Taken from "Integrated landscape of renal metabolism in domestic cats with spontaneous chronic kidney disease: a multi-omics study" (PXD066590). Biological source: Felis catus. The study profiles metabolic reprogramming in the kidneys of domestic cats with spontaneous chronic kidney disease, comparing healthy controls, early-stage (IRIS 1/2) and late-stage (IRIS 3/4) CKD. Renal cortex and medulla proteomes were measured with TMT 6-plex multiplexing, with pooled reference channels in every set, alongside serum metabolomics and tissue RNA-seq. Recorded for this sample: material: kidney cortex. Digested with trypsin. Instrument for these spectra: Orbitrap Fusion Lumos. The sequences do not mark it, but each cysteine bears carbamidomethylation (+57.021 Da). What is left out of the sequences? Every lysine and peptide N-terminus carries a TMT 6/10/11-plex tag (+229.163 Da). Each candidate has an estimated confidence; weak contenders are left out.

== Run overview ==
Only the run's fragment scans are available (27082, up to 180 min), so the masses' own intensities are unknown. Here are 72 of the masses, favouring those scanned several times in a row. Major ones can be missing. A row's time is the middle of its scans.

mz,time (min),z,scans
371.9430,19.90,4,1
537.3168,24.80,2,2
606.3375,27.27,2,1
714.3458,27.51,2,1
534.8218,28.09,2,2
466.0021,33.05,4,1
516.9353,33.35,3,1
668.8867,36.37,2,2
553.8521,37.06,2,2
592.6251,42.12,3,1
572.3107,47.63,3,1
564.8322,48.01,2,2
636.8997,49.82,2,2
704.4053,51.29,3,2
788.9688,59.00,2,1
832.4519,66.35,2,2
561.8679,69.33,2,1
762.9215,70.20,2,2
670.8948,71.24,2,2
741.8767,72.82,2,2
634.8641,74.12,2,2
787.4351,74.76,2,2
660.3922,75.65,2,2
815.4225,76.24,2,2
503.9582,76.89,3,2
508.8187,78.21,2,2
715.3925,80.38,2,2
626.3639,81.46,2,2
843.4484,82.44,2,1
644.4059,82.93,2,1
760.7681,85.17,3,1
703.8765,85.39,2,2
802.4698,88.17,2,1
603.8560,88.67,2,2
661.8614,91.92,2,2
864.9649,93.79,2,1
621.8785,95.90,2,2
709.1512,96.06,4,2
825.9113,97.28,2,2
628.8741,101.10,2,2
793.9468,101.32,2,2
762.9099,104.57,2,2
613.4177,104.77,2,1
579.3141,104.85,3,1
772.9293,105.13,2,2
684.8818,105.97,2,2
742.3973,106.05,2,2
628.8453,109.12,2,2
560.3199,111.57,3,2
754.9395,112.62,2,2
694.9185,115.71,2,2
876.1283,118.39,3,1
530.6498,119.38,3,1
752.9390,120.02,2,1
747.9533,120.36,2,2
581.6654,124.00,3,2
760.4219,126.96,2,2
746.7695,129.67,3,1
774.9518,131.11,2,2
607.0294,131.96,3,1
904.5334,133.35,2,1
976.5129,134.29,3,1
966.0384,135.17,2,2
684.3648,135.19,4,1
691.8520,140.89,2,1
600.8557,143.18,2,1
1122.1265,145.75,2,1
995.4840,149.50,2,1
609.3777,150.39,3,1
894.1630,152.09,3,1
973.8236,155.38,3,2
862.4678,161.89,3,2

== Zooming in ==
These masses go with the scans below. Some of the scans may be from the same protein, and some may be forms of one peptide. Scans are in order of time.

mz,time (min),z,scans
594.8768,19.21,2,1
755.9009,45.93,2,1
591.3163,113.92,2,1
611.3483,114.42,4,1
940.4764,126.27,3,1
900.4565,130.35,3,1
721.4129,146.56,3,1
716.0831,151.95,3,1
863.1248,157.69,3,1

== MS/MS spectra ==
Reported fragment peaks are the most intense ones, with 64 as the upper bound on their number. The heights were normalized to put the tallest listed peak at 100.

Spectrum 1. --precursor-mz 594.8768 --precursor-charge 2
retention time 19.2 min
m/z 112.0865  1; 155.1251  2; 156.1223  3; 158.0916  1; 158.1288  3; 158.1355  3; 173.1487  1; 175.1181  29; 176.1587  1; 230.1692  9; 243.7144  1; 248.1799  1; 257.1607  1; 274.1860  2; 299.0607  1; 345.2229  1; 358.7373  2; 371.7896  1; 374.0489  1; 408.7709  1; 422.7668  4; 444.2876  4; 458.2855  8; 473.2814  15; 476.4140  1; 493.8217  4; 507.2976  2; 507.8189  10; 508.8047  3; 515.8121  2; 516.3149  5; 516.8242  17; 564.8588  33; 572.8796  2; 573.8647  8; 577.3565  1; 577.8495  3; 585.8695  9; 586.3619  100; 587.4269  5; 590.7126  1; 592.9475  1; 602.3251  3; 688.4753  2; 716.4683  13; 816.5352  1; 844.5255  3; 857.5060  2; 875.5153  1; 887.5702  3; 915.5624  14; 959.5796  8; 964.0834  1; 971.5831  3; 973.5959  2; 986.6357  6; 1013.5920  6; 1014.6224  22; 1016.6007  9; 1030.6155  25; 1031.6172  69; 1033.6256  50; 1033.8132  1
Candidate peptides:
1. KEAGLGR | 0.65
Fragment annotation:
m/z 112.0865  1 [imm(R-NH3)]; 155.1251  2 [unassigned]; 156.1223  3 [unassigned]; 158.0916  1 [y1-NH3]; 158.1288  3 [unassigned]; 158.1355  3 [unassigned]; 173.1487  1 [unassigned]; 175.1181  29 [y1]; 176.1587  1 [unassigned]; 230.1692  9 [intact tag]; 243.7144  1 [unassigned]; 248.1799  1 [unassigned]; 257.1607  1 [unassigned]; 274.1860  2 [unassigned]; 299.0607  1 [unassigned]; 345.2229  1 [y3]; 358.7373  2 [unassigned]; 371.7896  1 [unassigned]; 374.0489  1 [unassigned]; 408.7709  1 [unassigned]; 422.7668  4 [b4(2+)]; 444.2876  4 [unassigned]; 458.2855  8 [unassigned]; 473.2814  15 [y5]; 476.4140  1 [unassigned]; 493.8217  4 [unassigned]; 507.2976  2 [unassigned]; 507.8189  10 [b6(2+)]; 508.8047  3 [unassigned]; 515.8121  2 [unassigned]; 516.3149  5 [unassigned]; 516.8242  17 [unassigned]; 564.8588  33 [unassigned]; 572.8796  2 [unassigned]; 573.8647  8 [unassigned]; 577.3565  1 [unassigned]; 577.8495  3 [unassigned]; 585.8695  9 [p-H2O(2+)]; 586.3619  100 [p-NH3(2+)]; 587.4269  5 [b1]; 590.7126  1 [unassigned]; 592.9475  1 [unassigned]; 602.3251  3 [y6]; 688.4753  2 [a2]; 716.4683  13 [b2]; 816.5352  1 [a4]; 844.5255  3 [b4]; 857.5060  2 [unassigned]; 875.5153  1 [unassigned]; 887.5702  3 [unassigned]; 915.5624  14 [unassigned]; 959.5796  8 [unassigned]; 964.0834  1 [unassigned]; 971.5831  3 [unassigned]; 973.5959  2 [unassigned]; 986.6357  6 [a6]; 1013.5920  6 [unassigned]; 1014.6224  22 [b6]; 1016.6007  9 [unassigned]; 1030.6155  25 [unassigned]; 1031.6172  69 [unassigned]; 1033.6256  50 [unassigned]; 1033.8132  1 [unassigned]

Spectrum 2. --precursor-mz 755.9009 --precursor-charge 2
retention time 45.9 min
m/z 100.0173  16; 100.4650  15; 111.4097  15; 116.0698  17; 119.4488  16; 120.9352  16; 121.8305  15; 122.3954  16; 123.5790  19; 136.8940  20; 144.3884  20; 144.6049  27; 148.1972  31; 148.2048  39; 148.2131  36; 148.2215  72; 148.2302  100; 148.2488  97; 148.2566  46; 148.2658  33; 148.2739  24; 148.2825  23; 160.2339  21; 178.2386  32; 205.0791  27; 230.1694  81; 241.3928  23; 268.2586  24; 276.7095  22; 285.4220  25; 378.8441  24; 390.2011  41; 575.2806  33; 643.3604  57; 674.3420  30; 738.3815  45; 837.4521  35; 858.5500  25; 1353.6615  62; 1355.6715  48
Candidate peptides:
1. CQGVVCAMK | 0.90
Fragment annotation:
m/z 100.0173  16 [unassigned]; 100.4650  15 [unassigned]; 111.4097  15 [unassigned]; 116.0698  17 [unassigned]; 119.4488  16 [unassigned]; 120.9352  16 [unassigned]; 121.8305  15 [unassigned]; 122.3954  16 [unassigned]; 123.5790  19 [unassigned]; 136.8940  20 [unassigned]; 144.3884  20 [unassigned]; 144.6049  27 [unassigned]; 148.1972  31 [unassigned]; 148.2048  39 [unassigned]; 148.2131  36 [unassigned]; 148.2215  72 [unassigned]; 148.2302  100 [unassigned]; 148.2488  97 [unassigned]; 148.2566  46 [unassigned]; 148.2658  33 [unassigned]; 148.2739  24 [unassigned]; 148.2825  23 [unassigned]; 160.2339  21 [unassigned]; 178.2386  32 [unassigned]; 205.0791  27 [unassigned]; 230.1694  81 [intact tag]; 241.3928  23 [unassigned]; 268.2586  24 [unassigned]; 276.7095  22 [unassigned]; 285.4220  25 [unassigned]; 378.8441  24 [unassigned]; 390.2011  41 [b1]; 575.2806  33 [b3]; 643.3604  57 [unassigned]; 674.3420  30 [unassigned]; 738.3815  45 [y4]; 837.4521  35 [y5]; 858.5500  25 [unassigned]; 1353.6615  62 [unassigned]; 1355.6715  48 [unassigned]

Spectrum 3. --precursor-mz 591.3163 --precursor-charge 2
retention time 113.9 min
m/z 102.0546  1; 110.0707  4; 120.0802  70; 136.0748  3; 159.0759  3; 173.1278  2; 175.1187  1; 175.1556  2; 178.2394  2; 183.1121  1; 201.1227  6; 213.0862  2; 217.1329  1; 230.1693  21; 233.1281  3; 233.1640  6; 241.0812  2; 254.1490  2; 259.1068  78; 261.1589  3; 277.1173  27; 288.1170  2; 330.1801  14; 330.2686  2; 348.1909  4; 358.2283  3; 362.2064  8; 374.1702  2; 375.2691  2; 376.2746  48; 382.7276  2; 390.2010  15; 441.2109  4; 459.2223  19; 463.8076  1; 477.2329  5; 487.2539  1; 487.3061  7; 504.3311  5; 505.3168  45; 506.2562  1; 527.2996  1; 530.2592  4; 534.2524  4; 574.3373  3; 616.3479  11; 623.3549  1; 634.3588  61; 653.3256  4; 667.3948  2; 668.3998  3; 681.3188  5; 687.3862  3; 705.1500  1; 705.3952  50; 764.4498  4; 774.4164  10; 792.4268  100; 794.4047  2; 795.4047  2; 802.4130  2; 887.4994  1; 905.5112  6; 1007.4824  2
Candidate peptides: not identified

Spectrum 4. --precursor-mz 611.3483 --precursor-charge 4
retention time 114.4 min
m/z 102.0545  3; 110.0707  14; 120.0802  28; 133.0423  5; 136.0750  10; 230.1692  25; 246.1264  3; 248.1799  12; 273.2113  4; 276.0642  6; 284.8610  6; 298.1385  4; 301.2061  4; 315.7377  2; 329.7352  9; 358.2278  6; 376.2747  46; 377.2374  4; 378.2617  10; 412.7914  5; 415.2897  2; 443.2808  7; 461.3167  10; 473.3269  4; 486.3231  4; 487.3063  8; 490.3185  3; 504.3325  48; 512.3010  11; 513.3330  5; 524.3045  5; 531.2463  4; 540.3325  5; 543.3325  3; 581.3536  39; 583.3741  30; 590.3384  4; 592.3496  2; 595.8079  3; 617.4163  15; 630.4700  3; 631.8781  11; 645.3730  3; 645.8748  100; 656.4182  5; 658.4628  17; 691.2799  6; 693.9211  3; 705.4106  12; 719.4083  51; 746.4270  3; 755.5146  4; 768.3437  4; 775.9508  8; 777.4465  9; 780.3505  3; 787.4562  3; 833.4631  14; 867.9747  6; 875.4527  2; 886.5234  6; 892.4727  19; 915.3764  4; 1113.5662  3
Candidate peptides:
1. AKPPPPDEFIDCLQK | 0.99
Fragment annotation:
m/z 102.0545  3 [imm(E)]; 110.0707  14 [unassigned]; 120.0802  28 [imm(F)]; 133.0423  5 [imm(C(cam))]; 136.0750  10 [unassigned]; 230.1692  25 [intact tag]; 246.1264  3 [unassigned]; 248.1799  12 [unassigned]; 273.2113  4 [a1]; 276.0642  6 [DC internal]; 284.8610  6 [unassigned]; 298.1385  4 [unassigned]; 301.2061  4 [b1]; 315.7377  2 [unassigned]; 329.7352  9 [b2(2+)]; 358.2278  6 [unassigned]; 376.2747  46 [y1]; 377.2374  4 [unassigned]; 378.2617  10 [b3(2+)]; 412.7914  5 [unassigned]; 415.2897  2 [unassigned]; 443.2808  7 [unassigned]; 461.3167  10 [unassigned]; 473.3269  4 [unassigned]; 486.3231  4 [y2-H2O]; 487.3063  8 [y2-NH3]; 490.3185  3 [unassigned]; 504.3325  48 [y2]; 512.3010  11 [unassigned]; 513.3330  5 [unassigned]; 524.3045  5 [unassigned]; 531.2463  4 [unassigned]; 540.3325  5 [unassigned]; 543.3325  3 [unassigned]; 581.3536  39 [b7(2+)]; 583.3741  30 [unassigned]; 590.3384  4 [unassigned]; 592.3496  2 [unassigned]; 595.8079  3 [unassigned]; 617.4163  15 [y3]; 630.4700  3 [a2]; 631.8781  11 [unassigned]; 645.3730  3 [unassigned]; 645.8748  100 [b8(2+)]; 656.4182  5 [unassigned]; 658.4628  17 [b2]; 691.2799  6 [unassigned]; 693.9211  3 [unassigned]; 705.4106  12 [unassigned]; 719.4083  51 [b9(2+)]; 746.4270  3 [unassigned]; 755.5146  4 [b3]; 768.3437  4 [unassigned]; 775.9508  8 [b10(2+)]; 777.4465  9 [y4]; 780.3505  3 [unassigned]; 787.4562  3 [unassigned]; 833.4631  14 [b11(2+)]; 867.9747  6 [unassigned]; 875.4527  2 [y5-NH3]; 886.5234  6 [unassigned]; 892.4727  19 [y5]; 915.3764  4 [unassigned]; 1113.5662  3 [unassigned]

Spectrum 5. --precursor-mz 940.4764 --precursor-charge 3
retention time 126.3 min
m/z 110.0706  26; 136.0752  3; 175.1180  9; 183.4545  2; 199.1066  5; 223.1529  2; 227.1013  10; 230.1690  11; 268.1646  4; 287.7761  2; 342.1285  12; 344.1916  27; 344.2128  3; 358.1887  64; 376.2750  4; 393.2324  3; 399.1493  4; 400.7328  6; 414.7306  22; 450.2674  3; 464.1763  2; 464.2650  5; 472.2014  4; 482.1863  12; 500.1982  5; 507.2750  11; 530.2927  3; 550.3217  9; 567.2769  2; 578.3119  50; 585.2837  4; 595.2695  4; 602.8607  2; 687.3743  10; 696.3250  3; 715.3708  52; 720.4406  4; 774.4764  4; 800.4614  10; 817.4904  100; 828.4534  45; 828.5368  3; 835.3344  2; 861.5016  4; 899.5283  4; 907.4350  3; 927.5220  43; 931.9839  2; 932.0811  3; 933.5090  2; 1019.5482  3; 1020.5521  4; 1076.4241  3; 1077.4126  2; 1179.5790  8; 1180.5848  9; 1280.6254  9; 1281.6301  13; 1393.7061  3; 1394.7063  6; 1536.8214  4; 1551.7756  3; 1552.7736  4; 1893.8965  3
Candidate peptides:
1. YNAHLVPEDGTLTCSDPGIYVLR | 0.99
Fragment annotation:
m/z 110.0706  26 [imm(H)]; 136.0752  3 [imm(Y)]; 175.1180  9 [y1]; 183.4545  2 [unassigned]; 199.1066  5 [PE-CO internal]; 223.1529  2 [unassigned]; 227.1013  10 [PE internal]; 230.1690  11 [intact tag]; 268.1646  4 [PGI internal]; 287.7761  2 [unassigned]; 342.1285  12 [PED internal]; 344.1916  27 [unassigned]; 344.2128  3 [unassigned]; 358.1887  64 [b4(2+)]; 376.2750  4 [unassigned]; 393.2324  3 [b1]; 399.1493  4 [PEDG internal]; 400.7328  6 [y7-NH3(2+)]; 414.7306  22 [b5(2+)]; 450.2674  3 [unassigned]; 464.1763  2 [unassigned]; 464.2650  5 [b6(2+)]; 472.2014  4 [unassigned]; 482.1863  12 [unassigned]; 500.1982  5 [PEDGT internal]; 507.2750  11 [b2]; 530.2927  3 [PGIYV internal]; 550.3217  9 [a3]; 567.2769  2 [unassigned]; 578.3119  50 [b3]; 585.2837  4 [unassigned]; 595.2695  4 [unassigned]; 602.8607  2 [unassigned]; 687.3743  10 [a4]; 696.3250  3 [unassigned]; 715.3708  52 [b4]; 720.4406  4 [y6]; 774.4764  4 [unassigned]; 800.4614  10 [y7-NH3]; 817.4904  100 [y7]; 828.4534  45 [b5]; 828.5368  3 [unassigned]; 835.3344  2 [unassigned]; 861.5016  4 [unassigned]; 899.5283  4 [a6]; 907.4350  3 [unassigned]; 927.5220  43 [b6]; 931.9839  2 [unassigned]; 932.0811  3 [unassigned]; 933.5090  2 [unassigned]; 1019.5482  3 [y9]; 1020.5521  4 [unassigned]; 1076.4241  3 [unassigned]; 1077.4126  2 [unassigned]; 1179.5790  8 [y10]; 1180.5848  9 [y10+i]; 1280.6254  9 [y11]; 1281.6301  13 [y11+i]; 1393.7061  3 [y12]; 1394.7063  6 [unassigned]; 1536.8214  4 [unassigned]; 1551.7756  3 [y14]; 1552.7736  4 [y14+i]; 1893.8965  3 [unassigned]

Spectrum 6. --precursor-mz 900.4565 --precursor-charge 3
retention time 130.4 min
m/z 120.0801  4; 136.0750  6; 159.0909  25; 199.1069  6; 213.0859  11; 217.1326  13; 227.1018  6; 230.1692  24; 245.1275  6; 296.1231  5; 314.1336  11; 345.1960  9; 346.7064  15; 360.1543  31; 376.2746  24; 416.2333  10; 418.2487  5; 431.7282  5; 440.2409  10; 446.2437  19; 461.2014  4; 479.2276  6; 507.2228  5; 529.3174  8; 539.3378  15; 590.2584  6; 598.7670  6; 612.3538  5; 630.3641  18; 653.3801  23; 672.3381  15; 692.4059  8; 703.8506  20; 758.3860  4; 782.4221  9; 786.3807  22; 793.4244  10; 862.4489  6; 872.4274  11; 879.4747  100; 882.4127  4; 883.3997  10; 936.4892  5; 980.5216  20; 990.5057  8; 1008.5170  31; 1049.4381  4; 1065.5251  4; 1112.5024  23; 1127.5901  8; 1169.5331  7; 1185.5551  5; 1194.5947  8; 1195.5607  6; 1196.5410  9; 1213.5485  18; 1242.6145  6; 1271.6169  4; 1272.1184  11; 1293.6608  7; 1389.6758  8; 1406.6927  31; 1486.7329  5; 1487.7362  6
Candidate peptides:
1. GEITYSQWVPLMEEDCRK | 0.99
Fragment annotation:
m/z 120.0801  4 [unassigned]; 136.0750  6 [imm(Y)]; 159.0909  25 [imm(W)]; 199.1069  6 [unassigned]; 213.0859  11 [unassigned]; 217.1326  13 [unassigned]; 227.1018  6 [unassigned]; 230.1692  24 [intact tag]; 245.1275  6 [unassigned]; 296.1231  5 [unassigned]; 314.1336  11 [unassigned]; 345.1960  9 [unassigned]; 346.7064  15 [y3(2+)]; 360.1543  31 [unassigned]; 376.2746  24 [y1]; 416.2333  10 [b2]; 418.2487  5 [unassigned]; 431.7282  5 [unassigned]; 440.2409  10 [unassigned]; 446.2437  19 [unassigned]; 461.2014  4 [unassigned]; 479.2276  6 [unassigned]; 507.2228  5 [unassigned]; 529.3174  8 [b3]; 539.3378  15 [unassigned]; 590.2584  6 [unassigned]; 598.7670  6 [unassigned]; 612.3538  5 [b4-H2O]; 630.3641  18 [b4]; 653.3801  23 [unassigned]; 672.3381  15 [unassigned]; 692.4059  8 [y3]; 703.8506  20 [y9(2+)]; 758.3860  4 [unassigned]; 782.4221  9 [unassigned]; 786.3807  22 [unassigned]; 793.4244  10 [b5]; 862.4489  6 [b6-H2O]; 872.4274  11 [unassigned]; 879.4747  100 [unassigned]; 882.4127  4 [unassigned]; 883.3997  10 [unassigned]; 936.4892  5 [unassigned]; 980.5216  20 [unassigned]; 990.5057  8 [b7-H2O]; 1008.5170  31 [b7]; 1049.4381  4 [unassigned]; 1065.5251  4 [y6]; 1112.5024  23 [unassigned]; 1127.5901  8 [unassigned]; 1169.5331  7 [unassigned]; 1185.5551  5 [unassigned]; 1194.5947  8 [b8]; 1195.5607  6 [unassigned]; 1196.5410  9 [unassigned]; 1213.5485  18 [unassigned]; 1242.6145  6 [unassigned]; 1271.6169  4 [unassigned]; 1272.1184  11 [unassigned]; 1293.6608  7 [b9]; 1389.6758  8 [y9-NH3]; 1406.6927  31 [y9]; 1486.7329  5 [unassigned]; 1487.7362  6 [unassigned]
Probable second peptide in the scan: DTPENNPDTPFDFTPENYK, charge 3, m/z 900.43; its peaks: 446.2437 b2 | 539.3378 y2 | 653.3801 y3 | 672.3381 b4 | 782.4221 y4 | 786.3807 b5 | 879.4747 y5 | 980.5216 y6 | 1112.5024 b8 | 1127.5901 y7 | 1213.5485 b9 | 1242.6145 y8 | 1486.7329 y10

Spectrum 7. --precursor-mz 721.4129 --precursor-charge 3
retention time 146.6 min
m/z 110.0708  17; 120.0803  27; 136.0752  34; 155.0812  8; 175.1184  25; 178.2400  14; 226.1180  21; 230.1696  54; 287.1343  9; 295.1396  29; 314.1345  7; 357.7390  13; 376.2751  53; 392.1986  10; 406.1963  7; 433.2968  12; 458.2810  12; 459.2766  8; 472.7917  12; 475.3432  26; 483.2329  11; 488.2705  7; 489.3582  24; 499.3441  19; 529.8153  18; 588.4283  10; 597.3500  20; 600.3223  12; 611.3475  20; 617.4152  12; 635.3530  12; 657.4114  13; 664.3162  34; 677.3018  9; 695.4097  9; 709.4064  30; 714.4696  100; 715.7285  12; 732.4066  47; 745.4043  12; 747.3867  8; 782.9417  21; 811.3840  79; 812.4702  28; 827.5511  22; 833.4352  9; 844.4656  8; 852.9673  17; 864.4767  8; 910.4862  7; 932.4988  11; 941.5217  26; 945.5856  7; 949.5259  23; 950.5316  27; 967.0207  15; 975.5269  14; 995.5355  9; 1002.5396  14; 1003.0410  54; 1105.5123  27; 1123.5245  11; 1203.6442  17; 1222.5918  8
Candidate peptides:
1. TAM(+15.99)DFPGASVILPQLK | 0.99
Fragment annotation:
m/z 110.0708  17 [unassigned]; 120.0803  27 [imm(F)]; 136.0752  34 [unassigned]; 155.0812  8 [unassigned]; 175.1184  25 [unassigned]; 178.2400  14 [unassigned]; 226.1180  21 [PGA internal]; 230.1696  54 [intact tag]; 287.1343  9 [unassigned]; 295.1396  29 [unassigned]; 314.1345  7 [unassigned]; 357.7390  13 [y4(2+)]; 376.2751  53 [y1]; 392.1986  10 [unassigned]; 406.1963  7 [unassigned]; 433.2968  12 [unassigned]; 458.2810  12 [unassigned]; 459.2766  8 [unassigned]; 472.7917  12 [unassigned]; 475.3432  26 [unassigned]; 483.2329  11 [unassigned]; 488.2705  7 [unassigned]; 489.3582  24 [y2]; 499.3441  19 [unassigned]; 529.8153  18 [unassigned]; 588.4283  10 [unassigned]; 597.3500  20 [unassigned]; 600.3223  12 [unassigned]; 611.3475  20 [y15(3+)]; 617.4152  12 [y3]; 635.3530  12 [unassigned]; 657.4114  13 [unassigned]; 664.3162  34 [b4]; 677.3018  9 [unassigned]; 695.4097  9 [unassigned]; 709.4064  30 [unassigned]; 714.4696  100 [y4]; 715.7285  12 [unassigned]; 732.4066  47 [unassigned]; 745.4043  12 [unassigned]; 747.3867  8 [b5-CH4SO]; 782.9417  21 [unassigned]; 811.3840  79 [b5]; 812.4702  28 [unassigned]; 827.5511  22 [y5]; 833.4352  9 [unassigned]; 844.4656  8 [unassigned]; 852.9673  17 [unassigned]; 864.4767  8 [unassigned]; 910.4862  7 [unassigned]; 932.4988  11 [unassigned]; 941.5217  26 [unassigned]; 945.5856  7 [unassigned]; 949.5259  23 [unassigned]; 950.5316  27 [unassigned]; 967.0207  15 [unassigned]; 975.5269  14 [unassigned]; 995.5355  9 [unassigned]; 1002.5396  14 [unassigned]; 1003.0410  54 [unassigned]; 1105.5123  27 [b9-H2O]; 1123.5245  11 [b9]; 1203.6442  17 [unassigned]; 1222.5918  8 [b10]

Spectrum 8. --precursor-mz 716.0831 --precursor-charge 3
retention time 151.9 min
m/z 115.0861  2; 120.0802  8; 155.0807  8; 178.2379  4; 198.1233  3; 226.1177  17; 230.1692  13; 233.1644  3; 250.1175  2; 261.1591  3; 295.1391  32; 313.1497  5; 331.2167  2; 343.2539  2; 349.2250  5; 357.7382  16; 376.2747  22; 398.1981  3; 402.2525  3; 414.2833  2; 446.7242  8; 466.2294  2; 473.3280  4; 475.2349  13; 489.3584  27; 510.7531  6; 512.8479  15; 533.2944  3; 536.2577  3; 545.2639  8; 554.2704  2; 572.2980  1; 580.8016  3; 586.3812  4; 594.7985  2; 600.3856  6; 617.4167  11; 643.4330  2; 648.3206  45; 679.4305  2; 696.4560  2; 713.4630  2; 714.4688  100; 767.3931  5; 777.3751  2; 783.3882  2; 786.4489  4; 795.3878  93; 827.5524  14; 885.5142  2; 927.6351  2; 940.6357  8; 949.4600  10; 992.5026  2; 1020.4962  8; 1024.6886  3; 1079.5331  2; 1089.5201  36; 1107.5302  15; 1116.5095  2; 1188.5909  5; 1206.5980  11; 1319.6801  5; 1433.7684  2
Relative to scan 7, the neutral mass is about 15.99 Da lighter. The peaks in common include that scan's y1, y2, y3, y4, y4(2+) and y5. Shifted by that mass: scan 7's b4 to 648.3206, b5 to 795.3878, b9 to 1107.5302, b10 to 1206.5980.
Candidate peptides:
1. TAMDFPGASVILPQLK | 0.99
Fragment annotation:
m/z 115.0861  2 [unassigned]; 120.0802  8 [imm(F)]; 155.0807  8 [PG internal]; 178.2379  4 [unassigned]; 198.1233  3 [PQ-CO internal]; 226.1177  17 [PQ internal]; 230.1692  13 [intact tag]; 233.1644  3 [unassigned]; 250.1175  2 [unassigned]; 261.1591  3 [unassigned]; 295.1391  32 [unassigned]; 313.1497  5 [PGAS internal]; 331.2167  2 [b1]; 343.2539  2 [unassigned]; 349.2250  5 [y4-NH3(2+)]; 357.7382  16 [y4(2+)]; 376.2747  22 [y1]; 398.1981  3 [unassigned]; 402.2525  3 [b2]; 414.2833  2 [y5(2+)]; 446.7242  8 [unassigned]; 466.2294  2 [unassigned]; 473.3280  4 [unassigned]; 475.2349  13 [unassigned]; 489.3584  27 [y2]; 510.7531  6 [unassigned]; 512.8479  15 [unassigned]; 533.2944  3 [b3]; 536.2577  3 [unassigned]; 545.2639  8 [unassigned]; 554.2704  2 [unassigned]; 572.2980  1 [unassigned]; 580.8016  3 [unassigned]; 586.3812  4 [unassigned]; 594.7985  2 [unassigned]; 600.3856  6 [y3-NH3]; 617.4167  11 [y3]; 643.4330  2 [unassigned]; 648.3206  45 [b4]; 679.4305  2 [unassigned]; 696.4560  2 [y4-H2O]; 713.4630  2 [unassigned]; 714.4688  100 [y4]; 767.3931  5 [a5]; 777.3751  2 [b5-H2O]; 783.3882  2 [unassigned]; 786.4489  4 [unassigned]; 795.3878  93 [b5]; 827.5524  14 [y5]; 885.5142  2 [unassigned]; 927.6351  2 [unassigned]; 940.6357  8 [y6]; 949.4600  10 [b7]; 992.5026  2 [a8]; 1020.4962  8 [b8]; 1024.6886  3 [unassigned]; 1079.5331  2 [a9]; 1089.5201  36 [b9-H2O]; 1107.5302  15 [b9]; 1116.5095  2 [unassigned]; 1188.5909  5 [b10-H2O]; 1206.5980  11 [b10]; 1319.6801  5 [b11]; 1433.7684  2 [unassigned]

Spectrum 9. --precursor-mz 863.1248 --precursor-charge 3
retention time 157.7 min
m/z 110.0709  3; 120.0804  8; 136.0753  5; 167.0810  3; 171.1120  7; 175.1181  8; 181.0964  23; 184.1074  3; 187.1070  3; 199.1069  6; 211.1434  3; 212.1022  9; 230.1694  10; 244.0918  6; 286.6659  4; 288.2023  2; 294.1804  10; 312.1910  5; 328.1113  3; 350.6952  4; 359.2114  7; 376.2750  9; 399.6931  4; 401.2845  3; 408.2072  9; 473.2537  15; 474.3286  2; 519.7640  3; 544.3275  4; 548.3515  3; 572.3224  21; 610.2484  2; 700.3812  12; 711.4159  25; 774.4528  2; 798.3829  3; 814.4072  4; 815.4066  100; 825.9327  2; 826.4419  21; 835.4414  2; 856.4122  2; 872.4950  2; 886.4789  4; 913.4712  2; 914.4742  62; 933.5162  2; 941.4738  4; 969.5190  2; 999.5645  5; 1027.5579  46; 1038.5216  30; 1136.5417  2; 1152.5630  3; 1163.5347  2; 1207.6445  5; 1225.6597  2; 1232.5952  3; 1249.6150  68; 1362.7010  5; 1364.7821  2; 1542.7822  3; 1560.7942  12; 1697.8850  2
Candidate peptides:
1. ENVQDVLPTLPNPDDYFLLR | 0.99
Fragment annotation:
m/z 110.0709  3 [unassigned]; 120.0804  8 [imm(F)]; 136.0753  5 [imm(Y)]; 167.0810  3 [unassigned]; 171.1120  7 [PT-CO internal]; 175.1181  8 [y1]; 181.0964  23 [PT-H2O internal]; 184.1074  3 [PN-CO internal]; 187.1070  3 [unassigned]; 199.1069  6 [PT internal]; 211.1434  3 [LP internal]; 212.1022  9 [PN internal]; 230.1694  10 [intact tag]; 244.0918  6 [QD internal]; 286.6659  4 [unassigned]; 288.2023  2 [y2]; 294.1804  10 [LPT-H2O internal]; 312.1910  5 [LPT internal]; 328.1113  3 [PDD internal]; 350.6952  4 [unassigned]; 359.2114  7 [b1]; 376.2750  9 [unassigned]; 399.6931  4 [unassigned]; 401.2845  3 [y3]; 408.2072  9 [unassigned]; 473.2537  15 [b2]; 474.3286  2 [unassigned]; 519.7640  3 [y8(2+)]; 544.3275  4 [a3]; 548.3515  3 [y4]; 572.3224  21 [b3]; 610.2484  2 [unassigned]; 700.3812  12 [b4]; 711.4159  25 [y5]; 774.4528  2 [unassigned]; 798.3829  3 [b5-NH3]; 814.4072  4 [unassigned]; 815.4066  100 [b5]; 825.9327  2 [unassigned]; 826.4419  21 [y6]; 835.4414  2 [unassigned]; 856.4122  2 [unassigned]; 872.4950  2 [unassigned]; 886.4789  4 [a6]; 913.4712  2 [unassigned]; 914.4742  62 [b6]; 933.5162  2 [unassigned]; 941.4738  4 [y7]; 969.5190  2 [unassigned]; 999.5645  5 [a7]; 1027.5579  46 [b7]; 1038.5216  30 [y8]; 1136.5417  2 [unassigned]; 1152.5630  3 [y9]; 1163.5347  2 [unassigned]; 1207.6445  5 [b9-H2O]; 1225.6597  2 [b9]; 1232.5952  3 [y10-NH3]; 1249.6150  68 [y10]; 1362.7010  5 [y11]; 1364.7821  2 [unassigned]; 1542.7822  3 [y13-H2O]; 1560.7942  12 [y13]; 1697.8850  2 [unassigned]

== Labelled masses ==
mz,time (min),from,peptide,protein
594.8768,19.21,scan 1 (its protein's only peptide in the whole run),KEAGLGR (uncertain),"CCDC171, if the peptide is right (rests on one peptide)"
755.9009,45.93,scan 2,CQGVVCAMK,CSDE1
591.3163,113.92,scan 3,unknown,-
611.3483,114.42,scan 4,AKPPPPDEFIDCLQK,EPS8
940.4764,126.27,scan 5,YNAHLVPEDGTLTCSDPGIYVLR,SEC14L2
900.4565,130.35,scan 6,GEITYSQWVPLMEEDCRK,EPHX2
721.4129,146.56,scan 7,TAM(+15.99)DFPGASVILPQLK,AMT
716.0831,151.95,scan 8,TAMDFPGASVILPQLK,AMT
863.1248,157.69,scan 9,ENVQDVLPTLPNPDDYFLLR,SEC14L2

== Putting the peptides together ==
- Scans 5 and 9: 2 peptides of SEC14 like lipid binding 2 (SEC14L2, A0ABI7YGJ0). These scans cover residues 21-40 and 342-364 of its 403 residues.